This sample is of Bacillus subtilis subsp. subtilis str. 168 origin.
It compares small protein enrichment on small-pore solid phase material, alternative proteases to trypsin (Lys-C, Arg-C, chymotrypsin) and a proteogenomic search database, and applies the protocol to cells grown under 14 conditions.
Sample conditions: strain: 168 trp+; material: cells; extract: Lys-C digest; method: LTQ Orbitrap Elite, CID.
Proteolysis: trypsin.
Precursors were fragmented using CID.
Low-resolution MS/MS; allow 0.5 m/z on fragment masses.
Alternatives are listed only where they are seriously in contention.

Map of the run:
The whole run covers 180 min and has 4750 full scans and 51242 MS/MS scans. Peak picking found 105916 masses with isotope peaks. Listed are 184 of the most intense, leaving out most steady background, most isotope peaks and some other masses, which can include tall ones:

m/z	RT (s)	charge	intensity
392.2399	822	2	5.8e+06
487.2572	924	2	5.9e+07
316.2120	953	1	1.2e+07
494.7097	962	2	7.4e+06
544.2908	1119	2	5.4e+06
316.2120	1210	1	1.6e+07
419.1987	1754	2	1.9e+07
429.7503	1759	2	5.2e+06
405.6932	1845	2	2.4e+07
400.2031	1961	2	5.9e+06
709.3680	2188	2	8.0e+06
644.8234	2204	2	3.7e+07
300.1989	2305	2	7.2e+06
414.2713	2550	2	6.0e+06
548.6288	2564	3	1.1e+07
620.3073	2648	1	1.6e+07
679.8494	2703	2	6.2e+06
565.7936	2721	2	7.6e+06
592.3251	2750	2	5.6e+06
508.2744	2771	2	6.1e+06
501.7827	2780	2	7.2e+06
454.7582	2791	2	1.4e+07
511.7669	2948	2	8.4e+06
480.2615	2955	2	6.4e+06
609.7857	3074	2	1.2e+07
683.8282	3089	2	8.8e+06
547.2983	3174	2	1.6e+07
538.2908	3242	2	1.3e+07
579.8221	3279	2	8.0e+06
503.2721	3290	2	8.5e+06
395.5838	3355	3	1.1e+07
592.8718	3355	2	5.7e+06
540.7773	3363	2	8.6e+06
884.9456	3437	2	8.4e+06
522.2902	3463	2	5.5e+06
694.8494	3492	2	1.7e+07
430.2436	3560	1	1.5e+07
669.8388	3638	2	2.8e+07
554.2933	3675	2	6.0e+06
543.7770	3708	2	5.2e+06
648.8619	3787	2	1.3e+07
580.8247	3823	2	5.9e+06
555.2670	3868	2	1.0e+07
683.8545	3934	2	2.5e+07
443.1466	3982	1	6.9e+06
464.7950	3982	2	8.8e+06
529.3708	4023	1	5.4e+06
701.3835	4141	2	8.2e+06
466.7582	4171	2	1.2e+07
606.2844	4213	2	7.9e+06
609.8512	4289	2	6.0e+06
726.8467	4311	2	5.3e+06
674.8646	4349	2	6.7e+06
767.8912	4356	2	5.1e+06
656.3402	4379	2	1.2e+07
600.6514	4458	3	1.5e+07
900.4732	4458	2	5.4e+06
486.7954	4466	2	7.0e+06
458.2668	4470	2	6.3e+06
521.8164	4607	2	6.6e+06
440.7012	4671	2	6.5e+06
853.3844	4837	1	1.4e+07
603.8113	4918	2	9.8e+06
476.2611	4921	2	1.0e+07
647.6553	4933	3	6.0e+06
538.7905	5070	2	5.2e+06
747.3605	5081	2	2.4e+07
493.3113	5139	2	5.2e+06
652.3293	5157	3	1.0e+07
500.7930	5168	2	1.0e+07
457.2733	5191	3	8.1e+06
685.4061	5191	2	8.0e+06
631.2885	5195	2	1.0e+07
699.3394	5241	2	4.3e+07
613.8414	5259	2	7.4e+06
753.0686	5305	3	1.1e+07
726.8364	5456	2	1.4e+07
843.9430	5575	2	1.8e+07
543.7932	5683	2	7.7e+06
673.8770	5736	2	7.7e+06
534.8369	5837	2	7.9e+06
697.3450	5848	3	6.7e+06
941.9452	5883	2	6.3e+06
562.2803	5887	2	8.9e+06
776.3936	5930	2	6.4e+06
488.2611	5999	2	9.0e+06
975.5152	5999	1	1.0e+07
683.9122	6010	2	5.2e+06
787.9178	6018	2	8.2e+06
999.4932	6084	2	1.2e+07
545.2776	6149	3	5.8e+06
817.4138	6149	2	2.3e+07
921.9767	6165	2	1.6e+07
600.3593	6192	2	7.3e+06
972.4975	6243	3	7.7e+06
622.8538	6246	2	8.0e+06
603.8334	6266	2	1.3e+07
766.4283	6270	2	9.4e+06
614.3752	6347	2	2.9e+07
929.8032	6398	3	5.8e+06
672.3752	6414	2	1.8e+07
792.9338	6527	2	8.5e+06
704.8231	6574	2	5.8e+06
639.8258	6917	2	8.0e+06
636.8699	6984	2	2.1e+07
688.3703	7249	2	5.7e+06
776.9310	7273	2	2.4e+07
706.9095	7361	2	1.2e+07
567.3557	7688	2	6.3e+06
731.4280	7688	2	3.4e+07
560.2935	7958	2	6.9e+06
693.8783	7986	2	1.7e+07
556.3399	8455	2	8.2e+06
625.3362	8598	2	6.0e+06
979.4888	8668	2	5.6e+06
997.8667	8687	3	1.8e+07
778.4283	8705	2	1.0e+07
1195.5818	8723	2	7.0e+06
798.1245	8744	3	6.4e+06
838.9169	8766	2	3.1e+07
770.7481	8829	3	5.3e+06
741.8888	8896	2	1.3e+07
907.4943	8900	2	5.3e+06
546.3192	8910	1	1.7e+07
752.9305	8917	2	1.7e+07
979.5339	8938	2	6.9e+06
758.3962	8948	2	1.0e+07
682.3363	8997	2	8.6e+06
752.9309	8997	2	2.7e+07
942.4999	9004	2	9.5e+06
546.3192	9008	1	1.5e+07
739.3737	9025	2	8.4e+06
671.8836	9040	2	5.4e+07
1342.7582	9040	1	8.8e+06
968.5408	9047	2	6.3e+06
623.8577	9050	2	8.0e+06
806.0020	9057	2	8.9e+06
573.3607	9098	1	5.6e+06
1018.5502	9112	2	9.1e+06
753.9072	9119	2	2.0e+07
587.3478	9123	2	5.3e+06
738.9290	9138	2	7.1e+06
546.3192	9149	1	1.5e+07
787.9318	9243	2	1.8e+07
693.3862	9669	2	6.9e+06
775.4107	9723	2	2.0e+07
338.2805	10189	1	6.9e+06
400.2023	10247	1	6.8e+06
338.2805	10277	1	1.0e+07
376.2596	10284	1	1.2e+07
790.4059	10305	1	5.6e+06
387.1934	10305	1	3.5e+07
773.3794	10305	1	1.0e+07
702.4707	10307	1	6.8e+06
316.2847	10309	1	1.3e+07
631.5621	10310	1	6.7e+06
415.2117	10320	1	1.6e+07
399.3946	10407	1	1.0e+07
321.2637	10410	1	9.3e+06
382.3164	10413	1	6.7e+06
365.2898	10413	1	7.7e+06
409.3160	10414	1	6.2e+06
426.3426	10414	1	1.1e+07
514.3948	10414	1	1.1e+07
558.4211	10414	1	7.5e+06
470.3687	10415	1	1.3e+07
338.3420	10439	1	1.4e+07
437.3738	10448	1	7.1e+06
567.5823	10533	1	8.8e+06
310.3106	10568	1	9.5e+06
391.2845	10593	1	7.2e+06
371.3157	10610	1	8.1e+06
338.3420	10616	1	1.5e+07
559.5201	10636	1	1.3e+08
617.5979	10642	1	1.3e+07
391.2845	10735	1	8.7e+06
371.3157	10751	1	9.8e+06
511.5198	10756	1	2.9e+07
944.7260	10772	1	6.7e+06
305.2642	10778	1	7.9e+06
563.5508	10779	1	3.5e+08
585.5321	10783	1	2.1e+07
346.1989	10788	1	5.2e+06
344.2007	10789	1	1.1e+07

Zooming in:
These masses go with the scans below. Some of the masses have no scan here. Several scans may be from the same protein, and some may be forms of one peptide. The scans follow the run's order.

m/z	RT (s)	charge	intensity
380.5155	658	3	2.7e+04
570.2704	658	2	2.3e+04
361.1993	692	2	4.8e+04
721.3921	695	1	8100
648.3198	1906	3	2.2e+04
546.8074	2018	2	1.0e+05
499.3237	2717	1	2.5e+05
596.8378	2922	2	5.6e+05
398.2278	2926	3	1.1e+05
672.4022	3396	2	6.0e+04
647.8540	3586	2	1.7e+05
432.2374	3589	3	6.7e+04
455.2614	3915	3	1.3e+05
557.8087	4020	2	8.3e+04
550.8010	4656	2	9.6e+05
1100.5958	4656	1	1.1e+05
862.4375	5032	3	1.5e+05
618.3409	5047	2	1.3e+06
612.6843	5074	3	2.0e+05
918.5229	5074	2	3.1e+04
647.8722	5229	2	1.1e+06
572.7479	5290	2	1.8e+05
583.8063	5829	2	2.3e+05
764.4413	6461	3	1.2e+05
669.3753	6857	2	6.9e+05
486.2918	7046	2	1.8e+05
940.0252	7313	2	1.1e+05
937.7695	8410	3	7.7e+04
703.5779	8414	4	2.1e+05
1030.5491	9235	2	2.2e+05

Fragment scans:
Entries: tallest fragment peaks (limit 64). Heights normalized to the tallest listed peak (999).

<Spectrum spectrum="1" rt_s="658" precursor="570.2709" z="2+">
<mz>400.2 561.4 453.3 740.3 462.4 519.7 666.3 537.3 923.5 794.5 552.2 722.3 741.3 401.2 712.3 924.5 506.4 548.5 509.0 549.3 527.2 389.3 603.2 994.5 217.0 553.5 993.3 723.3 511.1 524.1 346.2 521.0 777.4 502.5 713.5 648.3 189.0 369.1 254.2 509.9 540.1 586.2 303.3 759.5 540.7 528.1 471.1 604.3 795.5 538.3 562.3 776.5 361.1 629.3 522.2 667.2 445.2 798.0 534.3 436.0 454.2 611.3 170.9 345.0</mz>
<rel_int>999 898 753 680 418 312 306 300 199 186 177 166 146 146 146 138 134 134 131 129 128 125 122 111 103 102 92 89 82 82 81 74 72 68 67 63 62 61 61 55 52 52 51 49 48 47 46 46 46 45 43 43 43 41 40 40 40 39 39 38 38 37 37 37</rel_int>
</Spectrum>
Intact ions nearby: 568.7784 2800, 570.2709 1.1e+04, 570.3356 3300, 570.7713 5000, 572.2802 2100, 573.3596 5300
Fragment assignments: {"y4": 400.2, "y5": 537.3, "y6": 666.3, "y7": 794.5, "y8": 923.5, "y8²⁺": 462.4, "y9²⁺": 519.7, "b2": 217.0, "b3": 346.2, "b5": 603.2, "b6": 740.3, "b9": 993.3, "y6-H2O": 648.3, "y7-H2O": 776.5, "y7-NH3": 777.4, "y8-H2O²⁺": 453.3, "b5-NH3": 586.2, "b6-H2O": 722.3, "a2": 189.0, "a6": 712.3, "p-H2O²⁺": 561.4, "y4 13C": 401.2, "y5 13C": 538.3, "b5 13C": 604.3, "y6 13C": 667.2, "b6 13C": 741.3, "y7 13C": 795.5, "y8 13C": 924.5}
Best match: TDEQEHPGVK
Reliability: 99%
Source protein: Sulfate adenylyltransferase (sat, O34764)

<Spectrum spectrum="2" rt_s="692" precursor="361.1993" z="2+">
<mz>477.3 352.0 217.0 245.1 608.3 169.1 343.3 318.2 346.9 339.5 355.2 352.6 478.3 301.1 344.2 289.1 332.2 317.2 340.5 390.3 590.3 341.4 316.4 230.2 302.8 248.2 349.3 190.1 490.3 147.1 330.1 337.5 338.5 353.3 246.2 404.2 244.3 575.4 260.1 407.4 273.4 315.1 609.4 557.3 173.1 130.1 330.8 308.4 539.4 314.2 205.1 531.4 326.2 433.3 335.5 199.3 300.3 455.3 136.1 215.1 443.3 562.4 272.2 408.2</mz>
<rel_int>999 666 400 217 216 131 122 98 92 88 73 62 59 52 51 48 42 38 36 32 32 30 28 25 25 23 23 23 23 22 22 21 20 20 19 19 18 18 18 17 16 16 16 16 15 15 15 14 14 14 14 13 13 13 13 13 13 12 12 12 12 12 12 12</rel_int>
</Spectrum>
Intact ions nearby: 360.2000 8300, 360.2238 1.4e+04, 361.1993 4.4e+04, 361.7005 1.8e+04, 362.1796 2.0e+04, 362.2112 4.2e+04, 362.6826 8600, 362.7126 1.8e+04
Fragment assignments: {"y1": 147.1, "y3": 289.1, "y4": 390.3, "y5": 477.3, "y6": 608.3, "b2": 245.1, "b3": 332.2, "y6-H2O": 590.3, "a2": 217.0, "p-H2O²⁺": 352.0, "y5 13C": 478.3, "y6 13C": 609.4}
Best match: IMSTAAK
Reliability: 95%
Source protein: Putative aldehyde dehydrogenase DhaS (dhaS, O34660)

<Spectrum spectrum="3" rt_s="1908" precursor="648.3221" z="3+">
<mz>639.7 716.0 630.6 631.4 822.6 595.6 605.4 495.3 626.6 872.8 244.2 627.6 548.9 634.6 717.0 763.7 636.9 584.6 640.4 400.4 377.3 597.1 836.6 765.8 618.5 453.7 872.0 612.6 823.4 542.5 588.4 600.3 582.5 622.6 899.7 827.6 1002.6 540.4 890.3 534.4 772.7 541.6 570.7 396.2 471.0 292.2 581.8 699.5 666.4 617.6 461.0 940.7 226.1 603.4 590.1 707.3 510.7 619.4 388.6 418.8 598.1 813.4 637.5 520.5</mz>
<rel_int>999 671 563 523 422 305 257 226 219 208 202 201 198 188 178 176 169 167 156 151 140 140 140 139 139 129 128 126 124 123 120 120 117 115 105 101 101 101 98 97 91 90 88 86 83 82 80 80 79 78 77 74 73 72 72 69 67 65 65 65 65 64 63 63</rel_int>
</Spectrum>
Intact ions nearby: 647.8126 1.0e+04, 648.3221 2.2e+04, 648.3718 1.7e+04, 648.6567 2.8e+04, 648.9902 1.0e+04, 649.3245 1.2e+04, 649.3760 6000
Fragment assignments: {"y4": 400.4, "y6": 666.4, "y10²⁺": 570.7, "y11²⁺": 634.6, "y12²⁺": 716.0, "y13²⁺": 765.8, "y14²⁺": 822.6, "y14³⁺": 548.9, "y15²⁺": 872.0, "y15³⁺": 581.8, "b11²⁺": 639.7, "b13²⁺": 772.7, "y14-H2O²⁺": 813.4, "b4-H2O": 396.2, "b5-H2O": 495.3, "b11-H2O²⁺": 630.6}
Best match: EAVNVYKTDEQEHPGVK
Reliability: 99%
Source protein: Sulfate adenylyltransferase (sat, O34764)

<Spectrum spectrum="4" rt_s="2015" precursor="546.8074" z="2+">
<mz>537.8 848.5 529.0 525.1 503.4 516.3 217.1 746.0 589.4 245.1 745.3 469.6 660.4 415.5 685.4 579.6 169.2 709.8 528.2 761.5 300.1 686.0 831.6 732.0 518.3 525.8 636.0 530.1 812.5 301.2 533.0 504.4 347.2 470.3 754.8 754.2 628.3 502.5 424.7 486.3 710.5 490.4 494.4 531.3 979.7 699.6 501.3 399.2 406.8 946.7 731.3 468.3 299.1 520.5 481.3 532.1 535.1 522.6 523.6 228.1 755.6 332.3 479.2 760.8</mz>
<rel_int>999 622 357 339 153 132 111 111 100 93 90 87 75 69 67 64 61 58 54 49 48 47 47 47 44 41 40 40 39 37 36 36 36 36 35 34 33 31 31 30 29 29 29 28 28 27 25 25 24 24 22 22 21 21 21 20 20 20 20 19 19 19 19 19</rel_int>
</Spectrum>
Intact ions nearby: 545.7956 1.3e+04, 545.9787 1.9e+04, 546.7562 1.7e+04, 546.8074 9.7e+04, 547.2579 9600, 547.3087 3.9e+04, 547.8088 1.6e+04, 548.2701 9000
Compared with scan 2, the neutral mass is about 371.22 Da heavier. The peaks in common include that scan's b2. Moved by the same mass: scan 2's y1 to 518.3 (y4 here), y3 to 660.4 (y6 here), y4 to 761.5 (y7 here), y5 to 848.5 (y8 here).
Fragment assignments: {"y3": 347.2, "y4": 518.3, "y5": 589.4, "y6": 660.4, "y7": 761.5, "y8": 848.5, "y8²⁺": 424.7, "b2": 245.1, "y4-NH3": 501.3, "b5-H2O": 486.3, "a2": 217.1, "p-H2O²⁺": 537.8}
Best match: IMSTAAK[+43.0058]SIK
Reliability: 90%
Source protein: Putative aldehyde dehydrogenase DhaS (dhaS, O34660)

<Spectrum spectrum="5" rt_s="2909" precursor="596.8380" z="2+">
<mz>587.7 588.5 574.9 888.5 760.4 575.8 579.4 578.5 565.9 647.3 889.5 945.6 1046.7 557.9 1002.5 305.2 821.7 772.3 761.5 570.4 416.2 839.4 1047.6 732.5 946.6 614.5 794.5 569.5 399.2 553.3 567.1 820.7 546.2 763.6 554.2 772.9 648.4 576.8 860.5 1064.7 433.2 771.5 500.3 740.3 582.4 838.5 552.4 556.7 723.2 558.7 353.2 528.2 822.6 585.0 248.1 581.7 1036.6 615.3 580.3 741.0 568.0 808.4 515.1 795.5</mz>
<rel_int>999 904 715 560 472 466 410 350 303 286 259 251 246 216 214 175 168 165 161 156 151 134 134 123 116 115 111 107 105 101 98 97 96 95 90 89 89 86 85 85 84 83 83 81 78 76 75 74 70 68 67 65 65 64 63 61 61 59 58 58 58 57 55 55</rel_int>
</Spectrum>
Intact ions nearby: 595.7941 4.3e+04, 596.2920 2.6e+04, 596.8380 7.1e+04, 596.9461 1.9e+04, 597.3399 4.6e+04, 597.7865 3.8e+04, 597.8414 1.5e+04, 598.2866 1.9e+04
Fragment assignments: {"y2": 248.1, "y3": 305.2, "y4": 433.2, "y5": 546.2, "y7": 794.5, "y9": 1036.6, "b3": 399.2, "b4": 500.3, "b5": 647.3, "b6": 760.4, "b7": 888.5, "b8": 945.6, "b9": 1046.7, "y4-NH3": 416.2, "a6": 732.5, "a7": 860.5, "p-H2O²⁺": 587.7, "b5 13C": 648.4, "b6 13C": 761.5, "y7 13C": 795.5, "b7 13C": 889.5, "b8 13C": 946.6, "b9 13C": 1047.6}
Best match: RLETFLQGTK
Reliability: 99%
Source protein: Putative aldehyde dehydrogenase DhaS (dhaS, O34660)

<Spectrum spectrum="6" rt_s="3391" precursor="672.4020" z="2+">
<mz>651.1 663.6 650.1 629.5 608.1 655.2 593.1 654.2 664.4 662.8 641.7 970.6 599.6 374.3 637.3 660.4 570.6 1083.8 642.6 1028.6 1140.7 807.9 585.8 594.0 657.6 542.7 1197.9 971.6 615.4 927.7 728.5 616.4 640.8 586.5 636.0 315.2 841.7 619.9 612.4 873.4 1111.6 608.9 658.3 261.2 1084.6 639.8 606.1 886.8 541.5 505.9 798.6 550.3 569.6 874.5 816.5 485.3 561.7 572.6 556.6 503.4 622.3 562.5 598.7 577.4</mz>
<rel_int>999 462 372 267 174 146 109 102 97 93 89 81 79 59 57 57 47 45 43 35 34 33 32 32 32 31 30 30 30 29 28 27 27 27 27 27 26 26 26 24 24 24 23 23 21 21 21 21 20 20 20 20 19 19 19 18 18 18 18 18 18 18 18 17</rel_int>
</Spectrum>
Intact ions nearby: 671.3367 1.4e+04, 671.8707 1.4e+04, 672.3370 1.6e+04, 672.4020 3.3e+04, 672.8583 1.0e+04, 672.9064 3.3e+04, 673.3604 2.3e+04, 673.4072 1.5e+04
Fragment assignments: {"y3": 261.2, "y4": 374.3, "y5": 503.4, "b6": 728.5, "b7": 841.7, "b8": 970.6, "b10": 1140.7, "b11": 1197.9, "y8-H2O": 798.6, "p-H2O²⁺": 663.6, "p-NH3²⁺": 664.4, "b8 13C": 971.6}
Best match: [+43.0058]-SIKRVTLELGGK
Reliability: 70%
Other contenders: SIK[+43.0058]RVTLELGGK - 10%; other - 20%
These differ only in where the modification sits.
Source protein: Putative aldehyde dehydrogenase DhaS (dhaS, O34660), if the peptide is right

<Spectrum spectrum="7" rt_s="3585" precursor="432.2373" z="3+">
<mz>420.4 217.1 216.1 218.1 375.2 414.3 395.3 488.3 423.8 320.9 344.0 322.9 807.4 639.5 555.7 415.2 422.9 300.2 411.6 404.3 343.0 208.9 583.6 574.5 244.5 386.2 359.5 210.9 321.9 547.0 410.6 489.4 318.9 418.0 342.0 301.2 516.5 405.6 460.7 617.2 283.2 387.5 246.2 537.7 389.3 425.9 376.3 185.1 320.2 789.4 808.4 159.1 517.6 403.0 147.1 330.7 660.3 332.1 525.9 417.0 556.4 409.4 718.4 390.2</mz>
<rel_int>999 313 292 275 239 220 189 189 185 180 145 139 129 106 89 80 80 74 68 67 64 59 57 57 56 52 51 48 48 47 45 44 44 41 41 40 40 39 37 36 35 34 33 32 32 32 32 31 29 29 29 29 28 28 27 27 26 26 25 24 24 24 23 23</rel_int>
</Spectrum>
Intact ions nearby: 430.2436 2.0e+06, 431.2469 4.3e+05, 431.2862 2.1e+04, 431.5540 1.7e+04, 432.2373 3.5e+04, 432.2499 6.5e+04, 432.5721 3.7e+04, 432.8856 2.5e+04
Fragment assignments: {"y1": 147.1, "y3": 375.2, "y4": 488.3, "y5": 617.2, "y6": 718.4, "y10²⁺": 555.7, "b2": 185.1, "b3": 332.1, "b4²⁺": 217.1, "b8": 807.4, "y8-H2O²⁺": 422.9, "b8-H2O²⁺": 395.3, "y3 13C": 376.3, "b8 13C": 808.4}
Best match: IAFTGSTEIGK[+43.0058]K
Reliability: 90%
Source protein: Putative aldehyde dehydrogenase DhaS (dhaS, O34660)

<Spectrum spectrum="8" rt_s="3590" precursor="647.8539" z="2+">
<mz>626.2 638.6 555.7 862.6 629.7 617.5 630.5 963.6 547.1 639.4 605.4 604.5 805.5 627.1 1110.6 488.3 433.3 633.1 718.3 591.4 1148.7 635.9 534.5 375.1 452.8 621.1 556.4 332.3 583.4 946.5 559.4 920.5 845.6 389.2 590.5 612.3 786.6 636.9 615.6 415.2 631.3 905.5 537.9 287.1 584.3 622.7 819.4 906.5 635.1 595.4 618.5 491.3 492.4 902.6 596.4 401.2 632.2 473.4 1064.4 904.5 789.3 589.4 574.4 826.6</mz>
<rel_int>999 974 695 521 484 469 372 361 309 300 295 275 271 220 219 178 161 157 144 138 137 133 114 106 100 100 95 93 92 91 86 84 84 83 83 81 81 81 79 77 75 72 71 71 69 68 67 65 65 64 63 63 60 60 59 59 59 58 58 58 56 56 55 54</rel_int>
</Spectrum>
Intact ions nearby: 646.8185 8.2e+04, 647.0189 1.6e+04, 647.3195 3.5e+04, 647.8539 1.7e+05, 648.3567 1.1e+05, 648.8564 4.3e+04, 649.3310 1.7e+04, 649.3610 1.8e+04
Same neutral mass as scan 7, at another charge and at about the same time. Shared peaks include scan 7's b3, y3, y4, y5, y6 and y10²⁺.
Fragment assignments: {"y3": 375.1, "y4": 488.3, "y5": 617.5, "y6": 718.3, "y7": 805.5, "y8": 862.6, "y9": 963.6, "y10": 1110.6, "y10²⁺": 555.7, "y11²⁺": 591.4, "b3": 332.3, "b4": 433.3, "b9": 920.5, "b11": 1148.7, "y8-NH3": 845.6, "y9-NH3": 946.5, "y10-H2O²⁺": 547.1, "b4-H2O": 415.2, "b6-H2O": 559.4, "b8-H2O": 789.3, "b9-H2O": 902.6, "p-H2O²⁺": 638.6, "y5 13C": 618.5}
Best match: IAFTGSTEIGK[+43.0058]K
Reliability: 85%
Other contenders: other - 15%
Source protein: Putative aldehyde dehydrogenase DhaS (dhaS, O34660)

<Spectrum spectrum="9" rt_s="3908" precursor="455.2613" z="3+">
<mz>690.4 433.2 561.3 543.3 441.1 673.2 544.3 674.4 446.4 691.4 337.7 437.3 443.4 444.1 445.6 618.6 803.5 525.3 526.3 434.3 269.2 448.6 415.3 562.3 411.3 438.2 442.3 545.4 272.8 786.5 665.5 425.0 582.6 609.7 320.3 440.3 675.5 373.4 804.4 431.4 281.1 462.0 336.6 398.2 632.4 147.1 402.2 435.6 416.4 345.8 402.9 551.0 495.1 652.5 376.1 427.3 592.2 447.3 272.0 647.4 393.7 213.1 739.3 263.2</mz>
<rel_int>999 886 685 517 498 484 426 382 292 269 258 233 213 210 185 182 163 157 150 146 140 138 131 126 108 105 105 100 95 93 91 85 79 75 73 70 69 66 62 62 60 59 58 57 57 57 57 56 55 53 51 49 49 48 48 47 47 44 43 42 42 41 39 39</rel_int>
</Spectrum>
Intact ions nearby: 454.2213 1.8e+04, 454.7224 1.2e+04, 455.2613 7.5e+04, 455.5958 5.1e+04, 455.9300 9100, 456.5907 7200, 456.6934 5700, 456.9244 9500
Fragment assignments: {"y1": 147.1, "y3": 376.1, "y4": 433.2, "y5": 561.3, "y5²⁺": 281.1, "y6²⁺": 337.7, "y7²⁺": 411.3, "y8²⁺": 462.0, "b4": 543.3, "b5": 690.4, "b6": 803.5, "y4-H2O": 415.3, "b4-H2O": 525.3, "y4 13C": 434.3, "y5 13C": 562.3, "b5 13C": 691.4}
Best match: [+43.0058]-RLETFLQGTKK
Reliability: 85%
Other contenders: other - 15%
Source protein: Putative aldehyde dehydrogenase DhaS (dhaS, O34660)

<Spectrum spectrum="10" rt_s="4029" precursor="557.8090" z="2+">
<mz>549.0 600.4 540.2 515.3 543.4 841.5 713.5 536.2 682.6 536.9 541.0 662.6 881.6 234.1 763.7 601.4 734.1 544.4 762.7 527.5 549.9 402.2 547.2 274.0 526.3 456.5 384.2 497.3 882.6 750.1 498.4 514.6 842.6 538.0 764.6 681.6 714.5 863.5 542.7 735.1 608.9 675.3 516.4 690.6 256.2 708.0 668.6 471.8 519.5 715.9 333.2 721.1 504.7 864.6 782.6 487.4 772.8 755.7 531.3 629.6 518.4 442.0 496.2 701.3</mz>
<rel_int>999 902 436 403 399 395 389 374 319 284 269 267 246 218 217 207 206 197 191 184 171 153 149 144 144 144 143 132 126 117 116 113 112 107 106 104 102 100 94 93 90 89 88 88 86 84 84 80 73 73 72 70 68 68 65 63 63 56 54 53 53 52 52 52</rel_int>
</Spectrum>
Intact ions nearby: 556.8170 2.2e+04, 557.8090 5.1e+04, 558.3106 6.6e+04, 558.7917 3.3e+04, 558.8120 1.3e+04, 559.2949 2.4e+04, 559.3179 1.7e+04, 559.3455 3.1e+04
Fragment assignments: {"y2": 234.1, "y3": 333.2, "y5": 543.4, "y6": 600.4, "y7": 713.5, "y8": 841.5, "y9²⁺": 471.8, "b2": 274.0, "b3": 402.2, "b4": 515.3, "b7": 782.6, "b8": 881.6, "b2-H2O": 256.2, "b3-H2O": 384.2, "b4-H2O": 497.3, "b8-H2O": 863.5, "a4": 487.4, "p-H2O²⁺": 549.0, "b4 13C": 516.4, "y6 13C": 601.4, "y7 13C": 714.5, "y8 13C": 842.6, "b8 13C": 882.6}
Best match: [+57.0215]-DTQIGPLVSK
Reliability: 70%
Other contenders: D[+57.0215]TQIGPLVSK - 15%; other - 15%
These differ only in where the modification sits.
Source protein: Putative aldehyde dehydrogenase DhaS (dhaS, O34660)

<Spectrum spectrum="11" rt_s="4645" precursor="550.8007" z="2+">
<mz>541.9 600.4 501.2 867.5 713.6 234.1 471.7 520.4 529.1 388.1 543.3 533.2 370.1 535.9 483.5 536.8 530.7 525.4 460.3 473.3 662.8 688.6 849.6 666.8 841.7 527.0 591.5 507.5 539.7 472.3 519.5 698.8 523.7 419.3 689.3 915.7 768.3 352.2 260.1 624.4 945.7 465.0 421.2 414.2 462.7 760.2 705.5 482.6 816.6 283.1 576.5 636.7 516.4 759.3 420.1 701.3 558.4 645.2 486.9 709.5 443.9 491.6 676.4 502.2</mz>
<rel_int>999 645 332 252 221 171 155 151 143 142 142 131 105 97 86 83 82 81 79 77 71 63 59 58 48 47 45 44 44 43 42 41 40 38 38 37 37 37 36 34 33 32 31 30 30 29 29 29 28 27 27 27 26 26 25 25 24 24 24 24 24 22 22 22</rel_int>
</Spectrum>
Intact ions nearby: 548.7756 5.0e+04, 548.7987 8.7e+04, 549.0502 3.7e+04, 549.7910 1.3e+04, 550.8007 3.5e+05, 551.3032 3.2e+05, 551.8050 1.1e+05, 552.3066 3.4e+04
Fragment assignments: {"y2": 234.1, "y5": 543.3, "y6": 600.4, "y7": 713.6, "y8": 841.7, "y9²⁺": 471.7, "b2": 260.1, "b3": 388.1, "b4": 501.2, "b5": 558.4, "b7": 768.3, "b8": 867.5, "y5-H2O": 525.4, "b3-H2O": 370.1, "b8-H2O": 849.6, "a4": 473.3, "p-H2O²⁺": 541.9, "b4 13C": 502.2}
Best match: [+43.0058]-DTQIGPLVSK
Reliability: 85%
Other contenders: other - 15%
Source protein: Putative aldehyde dehydrogenase DhaS (dhaS, O34660)

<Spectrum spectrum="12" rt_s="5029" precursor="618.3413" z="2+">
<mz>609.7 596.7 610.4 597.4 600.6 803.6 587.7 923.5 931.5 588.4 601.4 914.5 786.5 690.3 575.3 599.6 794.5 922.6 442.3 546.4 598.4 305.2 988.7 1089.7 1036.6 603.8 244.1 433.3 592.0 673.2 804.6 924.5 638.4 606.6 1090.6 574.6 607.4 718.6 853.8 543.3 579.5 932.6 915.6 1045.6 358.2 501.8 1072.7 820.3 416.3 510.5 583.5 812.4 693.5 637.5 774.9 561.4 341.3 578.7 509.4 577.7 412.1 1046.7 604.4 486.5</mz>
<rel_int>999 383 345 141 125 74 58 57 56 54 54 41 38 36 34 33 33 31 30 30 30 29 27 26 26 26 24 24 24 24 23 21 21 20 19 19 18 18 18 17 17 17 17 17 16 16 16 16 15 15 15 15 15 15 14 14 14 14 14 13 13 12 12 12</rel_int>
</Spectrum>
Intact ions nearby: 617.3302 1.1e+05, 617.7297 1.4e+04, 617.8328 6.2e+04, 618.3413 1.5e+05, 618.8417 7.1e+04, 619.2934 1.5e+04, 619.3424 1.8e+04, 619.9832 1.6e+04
Against scan 5, this peptide measures about 43.01 Da heavier. Recurring here: scan 5's y3, y4, y5, y7 and y9. Shifted by that mass: that scan's b3 to 442.3, b5 to 690.3, b6 to 803.6, b7 to 931.5, b8 to 988.7.
Fragment assignments: {"y3": 305.2, "y4": 433.3, "y5": 546.4, "y7": 794.5, "y8": 923.5, "y9": 1036.6, "b3": 442.3, "b5": 690.3, "b6": 803.6, "b7": 931.5, "b8": 988.7, "b9": 1089.7, "b6-NH3": 786.5, "b7-NH3": 914.5, "p-H2O²⁺": 609.7, "b6 13C": 804.6, "b7-NH3 13C": 915.6, "y8 13C": 924.5, "b7 13C": 932.6, "b9 13C": 1090.6}
Best match: [+43.0058]-RLETFLQGTK
Reliability: 85%
Other contenders: other - 15%
Source protein: Putative aldehyde dehydrogenase DhaS (dhaS, O34660)

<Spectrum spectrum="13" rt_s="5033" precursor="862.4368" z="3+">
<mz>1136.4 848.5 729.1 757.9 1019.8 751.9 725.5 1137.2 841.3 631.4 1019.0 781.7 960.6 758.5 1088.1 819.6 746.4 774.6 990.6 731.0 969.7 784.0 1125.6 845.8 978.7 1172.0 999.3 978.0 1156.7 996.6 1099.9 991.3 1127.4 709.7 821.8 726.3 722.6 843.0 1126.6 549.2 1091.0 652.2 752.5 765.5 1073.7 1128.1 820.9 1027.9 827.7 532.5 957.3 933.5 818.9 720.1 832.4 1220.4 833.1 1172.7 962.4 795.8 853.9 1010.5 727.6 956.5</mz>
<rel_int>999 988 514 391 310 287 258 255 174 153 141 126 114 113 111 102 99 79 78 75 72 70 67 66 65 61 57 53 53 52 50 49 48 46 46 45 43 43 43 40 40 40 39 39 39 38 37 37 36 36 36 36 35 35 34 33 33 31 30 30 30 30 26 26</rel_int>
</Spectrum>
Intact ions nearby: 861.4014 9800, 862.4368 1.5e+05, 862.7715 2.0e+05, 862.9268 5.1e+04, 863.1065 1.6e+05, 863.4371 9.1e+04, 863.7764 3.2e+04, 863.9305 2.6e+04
Fragment assignments: {"y6": 631.4, "y7": 746.4, "y9": 996.6, "y10": 1125.6, "y18²⁺": 990.6, "y20³⁺": 725.5, "y21²⁺": 1136.4, "y21³⁺": 757.9, "y22³⁺": 781.7, "b5": 549.2, "y21-H2O³⁺": 751.9, "y10 13C": 1126.6}
Best match: [+43.0058]-SLAPHGGTLVNRVDESYDVSGIQK
Reliability: 85%
Other contenders: other - 15%
Source protein: Sulfate adenylyltransferase (sat, O34764)

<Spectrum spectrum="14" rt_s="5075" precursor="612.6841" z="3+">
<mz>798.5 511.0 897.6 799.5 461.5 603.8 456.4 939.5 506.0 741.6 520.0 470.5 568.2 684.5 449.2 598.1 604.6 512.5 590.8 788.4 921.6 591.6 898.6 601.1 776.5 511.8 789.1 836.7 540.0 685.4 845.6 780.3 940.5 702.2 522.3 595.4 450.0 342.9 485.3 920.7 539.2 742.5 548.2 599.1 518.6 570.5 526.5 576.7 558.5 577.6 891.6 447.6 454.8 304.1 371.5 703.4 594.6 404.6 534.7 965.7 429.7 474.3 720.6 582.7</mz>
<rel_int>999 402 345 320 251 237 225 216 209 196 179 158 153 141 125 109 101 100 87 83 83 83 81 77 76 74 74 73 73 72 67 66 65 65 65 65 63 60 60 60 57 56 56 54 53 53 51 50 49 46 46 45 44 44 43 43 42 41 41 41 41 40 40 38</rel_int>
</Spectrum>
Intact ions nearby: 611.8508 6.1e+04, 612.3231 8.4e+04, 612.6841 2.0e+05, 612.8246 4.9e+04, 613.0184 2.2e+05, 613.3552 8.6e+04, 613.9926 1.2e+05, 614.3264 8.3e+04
Fragment assignments: {"y4": 474.3, "y6": 684.5, "y7": 741.6, "y8": 798.5, "y9": 897.6, "y9²⁺": 449.2, "y15²⁺": 788.4, "b7": 776.5, "b8": 939.5, "b8²⁺": 470.5, "b9²⁺": 520.0, "b16²⁺": 845.6, "y4-H2O": 456.4, "b8-H2O²⁺": 461.5, "b9-H2O²⁺": 511.0, "y6 13C": 685.4, "y7 13C": 742.5, "y8 13C": 799.5, "y9 13C": 898.6, "b8 13C": 940.5}
Best match: LFSRGNTYVGGPITLIK
Reliability: 99%
Source protein: Sulfate adenylyltransferase (sat, O34764)

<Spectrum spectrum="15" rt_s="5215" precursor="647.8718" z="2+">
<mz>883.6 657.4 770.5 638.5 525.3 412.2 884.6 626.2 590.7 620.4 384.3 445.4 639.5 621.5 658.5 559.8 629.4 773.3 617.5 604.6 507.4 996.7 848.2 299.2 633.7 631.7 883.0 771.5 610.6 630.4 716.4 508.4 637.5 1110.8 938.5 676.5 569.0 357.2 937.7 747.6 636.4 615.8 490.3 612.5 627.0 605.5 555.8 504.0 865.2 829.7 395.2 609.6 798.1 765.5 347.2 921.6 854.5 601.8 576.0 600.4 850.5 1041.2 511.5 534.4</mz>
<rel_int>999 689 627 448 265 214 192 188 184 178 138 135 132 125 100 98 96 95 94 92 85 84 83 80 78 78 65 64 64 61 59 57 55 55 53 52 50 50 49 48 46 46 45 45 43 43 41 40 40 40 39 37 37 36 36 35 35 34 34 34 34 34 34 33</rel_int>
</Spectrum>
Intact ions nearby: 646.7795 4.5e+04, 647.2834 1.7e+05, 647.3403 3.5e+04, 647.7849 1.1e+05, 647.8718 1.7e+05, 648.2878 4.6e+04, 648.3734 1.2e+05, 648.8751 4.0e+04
Fragment assignments: {"y4": 445.4, "y6": 657.4, "y7": 770.5, "y8": 883.6, "y9": 996.7, "y10": 1110.8, "y11²⁺": 604.6, "b3": 299.2, "b4": 412.2, "b5": 525.3, "b6": 638.5, "b8": 850.5, "b9": 921.6, "y3-NH3": 357.2, "b4-NH3": 395.2, "b5-H2O": 507.4, "b6-H2O": 620.4, "a4": 384.3, "b6 13C": 639.5, "y6 13C": 658.5, "y7 13C": 771.5, "y8 13C": 884.6}
Best match: SPNILLPDANLK
Reliability: 99%
Source protein: Putative aldehyde dehydrogenase DhaS (dhaS, O34660)

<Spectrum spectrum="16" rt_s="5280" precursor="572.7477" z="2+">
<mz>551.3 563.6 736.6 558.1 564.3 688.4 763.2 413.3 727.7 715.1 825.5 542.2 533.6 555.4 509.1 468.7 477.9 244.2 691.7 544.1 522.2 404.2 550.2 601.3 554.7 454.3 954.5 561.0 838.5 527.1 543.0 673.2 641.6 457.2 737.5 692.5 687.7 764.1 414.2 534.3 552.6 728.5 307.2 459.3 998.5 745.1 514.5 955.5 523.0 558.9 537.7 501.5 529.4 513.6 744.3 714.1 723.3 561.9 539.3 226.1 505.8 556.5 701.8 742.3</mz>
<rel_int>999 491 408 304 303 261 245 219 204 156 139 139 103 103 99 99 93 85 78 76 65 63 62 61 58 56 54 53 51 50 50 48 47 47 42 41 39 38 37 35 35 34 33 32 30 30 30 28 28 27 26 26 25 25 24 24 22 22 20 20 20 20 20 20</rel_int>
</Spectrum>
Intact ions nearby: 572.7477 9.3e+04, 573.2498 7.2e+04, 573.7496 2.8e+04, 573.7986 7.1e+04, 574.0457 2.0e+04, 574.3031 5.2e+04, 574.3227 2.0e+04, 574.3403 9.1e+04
Fragment assignments: {"y2": 307.2, "y3": 454.3, "y4": 601.3, "y5": 688.4, "y6": 825.5, "y6²⁺": 413.3, "y7": 954.5, "y7²⁺": 477.9, "b3": 457.2, "b6": 838.5, "b7": 998.5, "y7-H2O²⁺": 468.7, "p-H2O²⁺": 563.6, "y7 13C": 955.5}
Best match: [+43.0058]-FEHSFFC[+57.0215]K
Reliability: 85%
Other contenders: other - 15%
Source protein: Sulfate adenylyltransferase (sat, O34764)

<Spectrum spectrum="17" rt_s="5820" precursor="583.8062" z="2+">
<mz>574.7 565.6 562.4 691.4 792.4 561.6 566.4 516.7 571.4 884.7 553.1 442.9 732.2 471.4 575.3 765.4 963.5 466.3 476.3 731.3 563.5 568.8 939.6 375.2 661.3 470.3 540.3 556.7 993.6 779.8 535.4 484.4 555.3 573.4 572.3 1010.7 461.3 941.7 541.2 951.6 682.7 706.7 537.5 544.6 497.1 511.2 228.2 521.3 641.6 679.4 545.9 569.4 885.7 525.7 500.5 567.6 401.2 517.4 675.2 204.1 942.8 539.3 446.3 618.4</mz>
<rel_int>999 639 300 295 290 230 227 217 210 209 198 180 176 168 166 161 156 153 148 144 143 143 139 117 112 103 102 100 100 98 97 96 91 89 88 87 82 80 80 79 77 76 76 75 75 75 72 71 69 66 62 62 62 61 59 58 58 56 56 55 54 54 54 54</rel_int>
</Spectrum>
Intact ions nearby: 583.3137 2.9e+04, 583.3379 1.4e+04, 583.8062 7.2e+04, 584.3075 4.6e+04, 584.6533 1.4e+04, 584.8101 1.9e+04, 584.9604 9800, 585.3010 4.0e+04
Fragment assignments: {"y2": 204.1, "y4": 446.3, "y7": 691.4, "y8": 792.4, "y9": 939.6, "y9²⁺": 470.3, "b2": 228.2, "b3": 375.2, "b4": 476.3, "b9": 963.5, "p-H2O²⁺": 574.7}
Best match: [+43.0058]-IAFTGSTEIGK
Reliability: 85%
Other contenders: other - 15%
Source protein: Putative aldehyde dehydrogenase DhaS (dhaS, O34660)

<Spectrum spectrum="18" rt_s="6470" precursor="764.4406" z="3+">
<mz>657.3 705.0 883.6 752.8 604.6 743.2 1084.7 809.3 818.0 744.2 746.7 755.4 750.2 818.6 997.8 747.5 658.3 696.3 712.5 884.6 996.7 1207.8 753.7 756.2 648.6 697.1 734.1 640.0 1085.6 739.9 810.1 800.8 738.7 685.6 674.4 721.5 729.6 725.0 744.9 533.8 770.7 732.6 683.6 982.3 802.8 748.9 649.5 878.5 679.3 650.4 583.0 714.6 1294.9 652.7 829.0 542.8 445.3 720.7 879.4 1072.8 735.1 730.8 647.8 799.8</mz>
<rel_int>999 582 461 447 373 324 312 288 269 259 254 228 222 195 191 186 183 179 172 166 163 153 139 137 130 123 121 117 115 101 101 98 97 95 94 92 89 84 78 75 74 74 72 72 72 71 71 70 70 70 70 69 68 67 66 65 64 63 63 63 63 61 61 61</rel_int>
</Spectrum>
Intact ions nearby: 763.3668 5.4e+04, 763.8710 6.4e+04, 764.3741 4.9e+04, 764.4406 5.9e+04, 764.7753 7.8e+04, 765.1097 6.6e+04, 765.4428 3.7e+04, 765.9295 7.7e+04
Fragment assignments: {"y4": 445.3, "y6": 657.3, "y7": 770.7, "y8": 883.6, "y9": 996.7, "y11": 1207.8, "y11²⁺": 604.6, "y12": 1294.9, "b6": 712.5, "b10": 1084.7, "b10²⁺": 542.8, "b12²⁺": 648.6, "b13²⁺": 705.0, "b15²⁺": 818.0, "b10-H2O²⁺": 533.8, "b15-H2O²⁺": 809.3, "y6 13C": 658.3, "y8 13C": 884.6, "b10 13C": 1085.6}
Best match: RVTLELGGK[+43.0058]SPNILLPDANLK
Reliability: 30%
Other contenders: [+43.0058]-RVTLELGGKSPNILLPDANLK - 5%; other - 65%
These differ only in where the modification sits.
Source protein: Putative aldehyde dehydrogenase DhaS (dhaS, O34660), if the peptide is right

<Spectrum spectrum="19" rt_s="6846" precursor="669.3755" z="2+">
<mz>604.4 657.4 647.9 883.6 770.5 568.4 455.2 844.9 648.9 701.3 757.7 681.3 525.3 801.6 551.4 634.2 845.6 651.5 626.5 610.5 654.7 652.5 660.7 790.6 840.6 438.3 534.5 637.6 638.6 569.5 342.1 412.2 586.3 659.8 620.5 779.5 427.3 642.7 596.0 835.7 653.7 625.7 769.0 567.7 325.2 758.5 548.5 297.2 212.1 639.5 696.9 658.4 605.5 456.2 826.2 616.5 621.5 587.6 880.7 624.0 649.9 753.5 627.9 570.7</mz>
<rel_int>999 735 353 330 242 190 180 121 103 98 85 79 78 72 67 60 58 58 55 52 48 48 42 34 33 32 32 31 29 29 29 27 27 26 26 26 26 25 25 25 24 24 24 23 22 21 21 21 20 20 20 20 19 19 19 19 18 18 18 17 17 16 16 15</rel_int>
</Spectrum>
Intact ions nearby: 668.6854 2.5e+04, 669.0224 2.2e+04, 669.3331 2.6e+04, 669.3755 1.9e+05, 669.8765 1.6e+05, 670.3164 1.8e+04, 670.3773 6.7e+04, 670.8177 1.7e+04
Fragment assignments: {"y6": 657.4, "y7": 770.5, "y8": 883.6, "y11²⁺": 604.4, "b3": 342.1, "b4": 455.2, "b5": 568.4, "b6": 681.3, "b3-NH3": 325.2, "b4-NH3": 438.3, "b5-NH3": 551.4, "b4 13C": 456.2, "b5 13C": 569.5, "y6 13C": 658.4}
Best match: [+43.0058]-SPNILLPDANLK
Reliability: 40%
Other contenders: other - 60%
Source protein: Putative aldehyde dehydrogenase DhaS (dhaS, O34660), if the peptide is right

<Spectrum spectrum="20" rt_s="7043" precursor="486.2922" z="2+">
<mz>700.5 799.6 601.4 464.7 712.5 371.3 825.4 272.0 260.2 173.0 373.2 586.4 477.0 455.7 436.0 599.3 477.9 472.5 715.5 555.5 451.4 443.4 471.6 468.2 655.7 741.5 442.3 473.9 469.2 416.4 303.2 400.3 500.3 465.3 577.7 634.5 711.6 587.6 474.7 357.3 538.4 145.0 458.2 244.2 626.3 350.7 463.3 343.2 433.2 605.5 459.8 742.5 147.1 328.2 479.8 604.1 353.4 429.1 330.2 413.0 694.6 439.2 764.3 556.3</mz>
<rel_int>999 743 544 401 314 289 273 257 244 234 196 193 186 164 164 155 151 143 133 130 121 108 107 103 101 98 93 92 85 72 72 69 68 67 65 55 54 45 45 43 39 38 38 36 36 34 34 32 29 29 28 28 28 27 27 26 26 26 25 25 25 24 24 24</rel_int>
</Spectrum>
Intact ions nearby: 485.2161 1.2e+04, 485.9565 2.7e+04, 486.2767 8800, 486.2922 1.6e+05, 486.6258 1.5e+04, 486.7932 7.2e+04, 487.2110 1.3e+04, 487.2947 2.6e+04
Fragment assignments: {"y1": 147.1, "y2": 260.2, "y3": 373.2, "y4": 472.5, "y5": 601.4, "y6": 700.5, "y7": 799.6, "b1": 173.0, "b2": 272.0, "b3": 371.3, "b4": 500.3, "b5": 599.3, "b6": 712.5, "b7": 825.4, "a1": 145.0, "a2": 244.2, "a3": 343.2}
Best match: [+43.0058]-EVVEVLIK
Reliability: 90%
Source protein: Sulfate adenylyltransferase (sat, O34764)

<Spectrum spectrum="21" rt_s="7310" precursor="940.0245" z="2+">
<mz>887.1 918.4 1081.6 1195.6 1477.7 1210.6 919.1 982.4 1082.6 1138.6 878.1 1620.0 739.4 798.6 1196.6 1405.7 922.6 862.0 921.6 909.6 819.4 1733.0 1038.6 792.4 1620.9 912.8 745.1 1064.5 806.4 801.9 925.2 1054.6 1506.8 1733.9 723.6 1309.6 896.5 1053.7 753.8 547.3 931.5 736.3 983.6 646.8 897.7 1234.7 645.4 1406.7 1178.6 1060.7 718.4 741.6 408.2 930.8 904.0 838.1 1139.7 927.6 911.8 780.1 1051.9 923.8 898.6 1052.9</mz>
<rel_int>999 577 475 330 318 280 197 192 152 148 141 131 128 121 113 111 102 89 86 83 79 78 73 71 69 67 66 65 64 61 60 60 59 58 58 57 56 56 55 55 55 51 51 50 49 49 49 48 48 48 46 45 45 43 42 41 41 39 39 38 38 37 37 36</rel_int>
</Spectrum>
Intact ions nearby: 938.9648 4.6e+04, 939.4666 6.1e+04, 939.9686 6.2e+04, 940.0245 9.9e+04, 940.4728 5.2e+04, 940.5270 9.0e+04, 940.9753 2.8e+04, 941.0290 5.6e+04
Against scan 14, this peptide measures about 43.00 Da heavier. Recurring here: scan 14's y7, y8 and y9. Moved by the same mass: that scan's b7 to 819.4, b8 to 982.4.
Fragment assignments: {"y7": 741.6, "y8": 798.6, "y9": 897.7, "y10": 1060.7, "y16²⁺": 862.0, "b4": 547.3, "b6": 718.4, "b7": 819.4, "b8": 982.4, "b9": 1081.6, "b10": 1138.6, "b11": 1195.6, "b13": 1405.7, "b14": 1506.8, "b15": 1620.0, "b16": 1733.0, "b9-NH3": 1064.5, "b11-NH3": 1178.6, "a9": 1053.7, "b8 13C": 983.6, "b9 13C": 1082.6, "b10 13C": 1139.7, "b11 13C": 1196.6, "b13 13C": 1406.7, "b15 13C": 1620.9, "b16 13C": 1733.9}
Best match: [+43.0058]-LFSRGNTYVGGPITLIK
Reliability: 85%
Other contenders: other - 15%
Source protein: Sulfate adenylyltransferase (sat, O34764)

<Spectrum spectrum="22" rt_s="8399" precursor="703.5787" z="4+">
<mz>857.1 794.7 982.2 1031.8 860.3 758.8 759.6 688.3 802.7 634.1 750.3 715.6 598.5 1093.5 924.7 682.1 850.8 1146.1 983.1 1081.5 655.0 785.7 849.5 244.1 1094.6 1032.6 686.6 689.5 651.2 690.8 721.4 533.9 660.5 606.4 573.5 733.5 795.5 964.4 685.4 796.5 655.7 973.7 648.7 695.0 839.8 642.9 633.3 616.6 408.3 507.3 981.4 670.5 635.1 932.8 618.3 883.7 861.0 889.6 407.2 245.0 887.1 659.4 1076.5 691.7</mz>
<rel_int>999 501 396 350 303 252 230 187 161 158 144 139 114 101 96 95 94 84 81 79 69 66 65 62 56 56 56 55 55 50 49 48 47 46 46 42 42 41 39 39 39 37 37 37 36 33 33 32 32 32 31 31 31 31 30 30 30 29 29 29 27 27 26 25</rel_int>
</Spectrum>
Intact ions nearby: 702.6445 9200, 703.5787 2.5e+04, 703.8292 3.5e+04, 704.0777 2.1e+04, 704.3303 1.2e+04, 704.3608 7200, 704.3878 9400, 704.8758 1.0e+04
Fragment assignments: {"y11²⁺": 598.5, "y12²⁺": 634.1, "y13²⁺": 715.6, "y14²⁺": 758.8, "y15²⁺": 794.7, "y16²⁺": 860.3, "y17²⁺": 924.7, "y18²⁺": 982.2, "y19²⁺": 1031.8, "y19³⁺": 688.3, "y22³⁺": 802.7, "y23³⁺": 857.1, "b2": 244.1, "b3": 407.2, "b5": 651.2, "b6": 750.3, "b8": 964.4, "b9": 1093.5, "y5-H2O": 507.3, "b5-H2O": 633.3, "b9-NH3": 1076.5, "y16-H2O²⁺ or y23-H2O³⁺": 850.8, "b9 13C": 1094.6}
Best match: DQYDEVVDEMASYAESLRQGAGLHK
Reliability: 99%
Source protein: Putative aldehyde dehydrogenase DhaS (dhaS, O34660)

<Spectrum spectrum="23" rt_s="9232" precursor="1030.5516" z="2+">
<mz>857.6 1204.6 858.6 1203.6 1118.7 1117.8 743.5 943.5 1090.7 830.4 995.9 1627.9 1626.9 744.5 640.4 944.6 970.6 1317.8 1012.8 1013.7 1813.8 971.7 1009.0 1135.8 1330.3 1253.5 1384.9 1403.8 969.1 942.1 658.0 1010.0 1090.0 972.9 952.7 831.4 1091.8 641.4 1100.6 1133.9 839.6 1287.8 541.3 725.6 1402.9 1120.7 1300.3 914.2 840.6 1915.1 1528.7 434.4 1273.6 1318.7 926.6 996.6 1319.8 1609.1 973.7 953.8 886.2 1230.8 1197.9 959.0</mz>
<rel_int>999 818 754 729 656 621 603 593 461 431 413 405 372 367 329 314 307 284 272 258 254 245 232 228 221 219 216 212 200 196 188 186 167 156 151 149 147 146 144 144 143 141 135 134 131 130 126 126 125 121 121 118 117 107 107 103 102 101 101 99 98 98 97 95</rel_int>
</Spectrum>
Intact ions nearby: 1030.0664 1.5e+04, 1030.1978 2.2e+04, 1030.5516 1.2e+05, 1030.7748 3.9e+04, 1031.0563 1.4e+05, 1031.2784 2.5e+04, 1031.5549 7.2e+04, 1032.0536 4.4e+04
Fragment assignments: {"y4": 434.4, "y7": 743.5, "y8": 857.6, "y9": 970.6, "y10": 1117.8, "y11": 1230.8, "y12": 1287.8, "y13": 1402.9, "y18²⁺": 959.0, "b8": 830.4, "b9": 943.5, "b10": 1090.7, "b11": 1203.6, "b12": 1317.8, "b15": 1626.9, "y7-H2O": 725.6, "y8-H2O": 839.6, "y9-H2O": 952.7, "y10-NH3": 1100.6, "y13-H2O": 1384.9, "y17-H2O²⁺": 914.2, "b5-H2O": 541.3, "b6-H2O": 640.4, "b6-H2O 13C": 641.4, "y7 13C": 744.5, "b8 13C": 831.4, "b9 13C": 944.6, "y9-H2O 13C": 953.8, "b10 13C": 1091.8, "b12 13C": 1318.7, "b15 13C": 1627.9}
Best match: [+43.0058]-TALETVDGLFLNPLVGETK
Reliability: 80%
Other contenders: other - 20%
Source protein: Sulfate adenylyltransferase (sat, O34764), if the peptide is right

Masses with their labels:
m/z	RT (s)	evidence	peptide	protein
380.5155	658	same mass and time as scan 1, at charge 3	TDEQEHPGVK	sat
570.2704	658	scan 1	TDEQEHPGVK	sat
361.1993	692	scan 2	IMSTAAK	dhaS
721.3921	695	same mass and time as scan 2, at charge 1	IMSTAAK	dhaS
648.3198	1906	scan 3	EAVNVYKTDEQEHPGVK	sat
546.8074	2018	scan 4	IMSTAAK[+43.0058]SIK	dhaS
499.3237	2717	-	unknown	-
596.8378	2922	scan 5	RLETFLQGTK	dhaS
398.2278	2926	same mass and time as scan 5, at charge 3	RLETFLQGTK	dhaS
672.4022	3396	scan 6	[+43.0058]-SIKRVTLELGGK (uncertain)	dhaS, if the peptide is right
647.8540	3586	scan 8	IAFTGSTEIGK[+43.0058]K	dhaS
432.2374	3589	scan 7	IAFTGSTEIGK[+43.0058]K	dhaS
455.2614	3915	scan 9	[+43.0058]-RLETFLQGTKK	dhaS
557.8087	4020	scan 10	[+57.0215]-DTQIGPLVSK (site uncertain)	dhaS
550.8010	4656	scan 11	[+43.0058]-DTQIGPLVSK	dhaS
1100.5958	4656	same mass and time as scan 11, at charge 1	[+43.0058]-DTQIGPLVSK	dhaS
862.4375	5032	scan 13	[+43.0058]-SLAPHGGTLVNRVDESYDVSGIQK	sat
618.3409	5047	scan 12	[+43.0058]-RLETFLQGTK	dhaS
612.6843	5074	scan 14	LFSRGNTYVGGPITLIK	sat
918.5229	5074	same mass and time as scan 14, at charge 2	LFSRGNTYVGGPITLIK	sat
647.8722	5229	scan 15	SPNILLPDANLK	dhaS
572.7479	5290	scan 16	[+43.0058]-FEHSFFC[+57.0215]K	sat
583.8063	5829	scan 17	[+43.0058]-IAFTGSTEIGK	dhaS
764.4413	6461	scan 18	RVTLELGGK[+43.0058]SPNILLPDANLK (only a guess)	dhaS, if the peptide is right
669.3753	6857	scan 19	[+43.0058]-SPNILLPDANLK (only a guess)	dhaS, if the peptide is right
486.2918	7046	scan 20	[+43.0058]-EVVEVLIK	sat
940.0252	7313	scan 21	[+43.0058]-LFSRGNTYVGGPITLIK	sat
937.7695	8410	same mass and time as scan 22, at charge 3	DQYDEVVDEMASYAESLRQGAGLHK	dhaS
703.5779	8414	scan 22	DQYDEVVDEMASYAESLRQGAGLHK	dhaS
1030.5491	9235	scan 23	[+43.0058]-TALETVDGLFLNPLVGETK (uncertain)	sat, if the peptide is right

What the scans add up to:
- Scans 1, 3, 13, 14, 16, 20 and 21: 6 peptides of Sulfate adenylyltransferase (sat, O34764). These scans cover residues 2-25, 119-135, 137-153, 313-320 and 364-371 of its 382 residues. Scan 23 may belong here too.
- Scans 2, 4, 5, 7, 8, 9, 10, 11, 12, 15, 17 and 22: 9 peptides of Putative aldehyde dehydrogenase DhaS (dhaS, O34660). These scans cover residues 11-21, 240-261, 271-282 and 311-345 of its 495 residues. Scans 6, 18 and 19 may belong here too.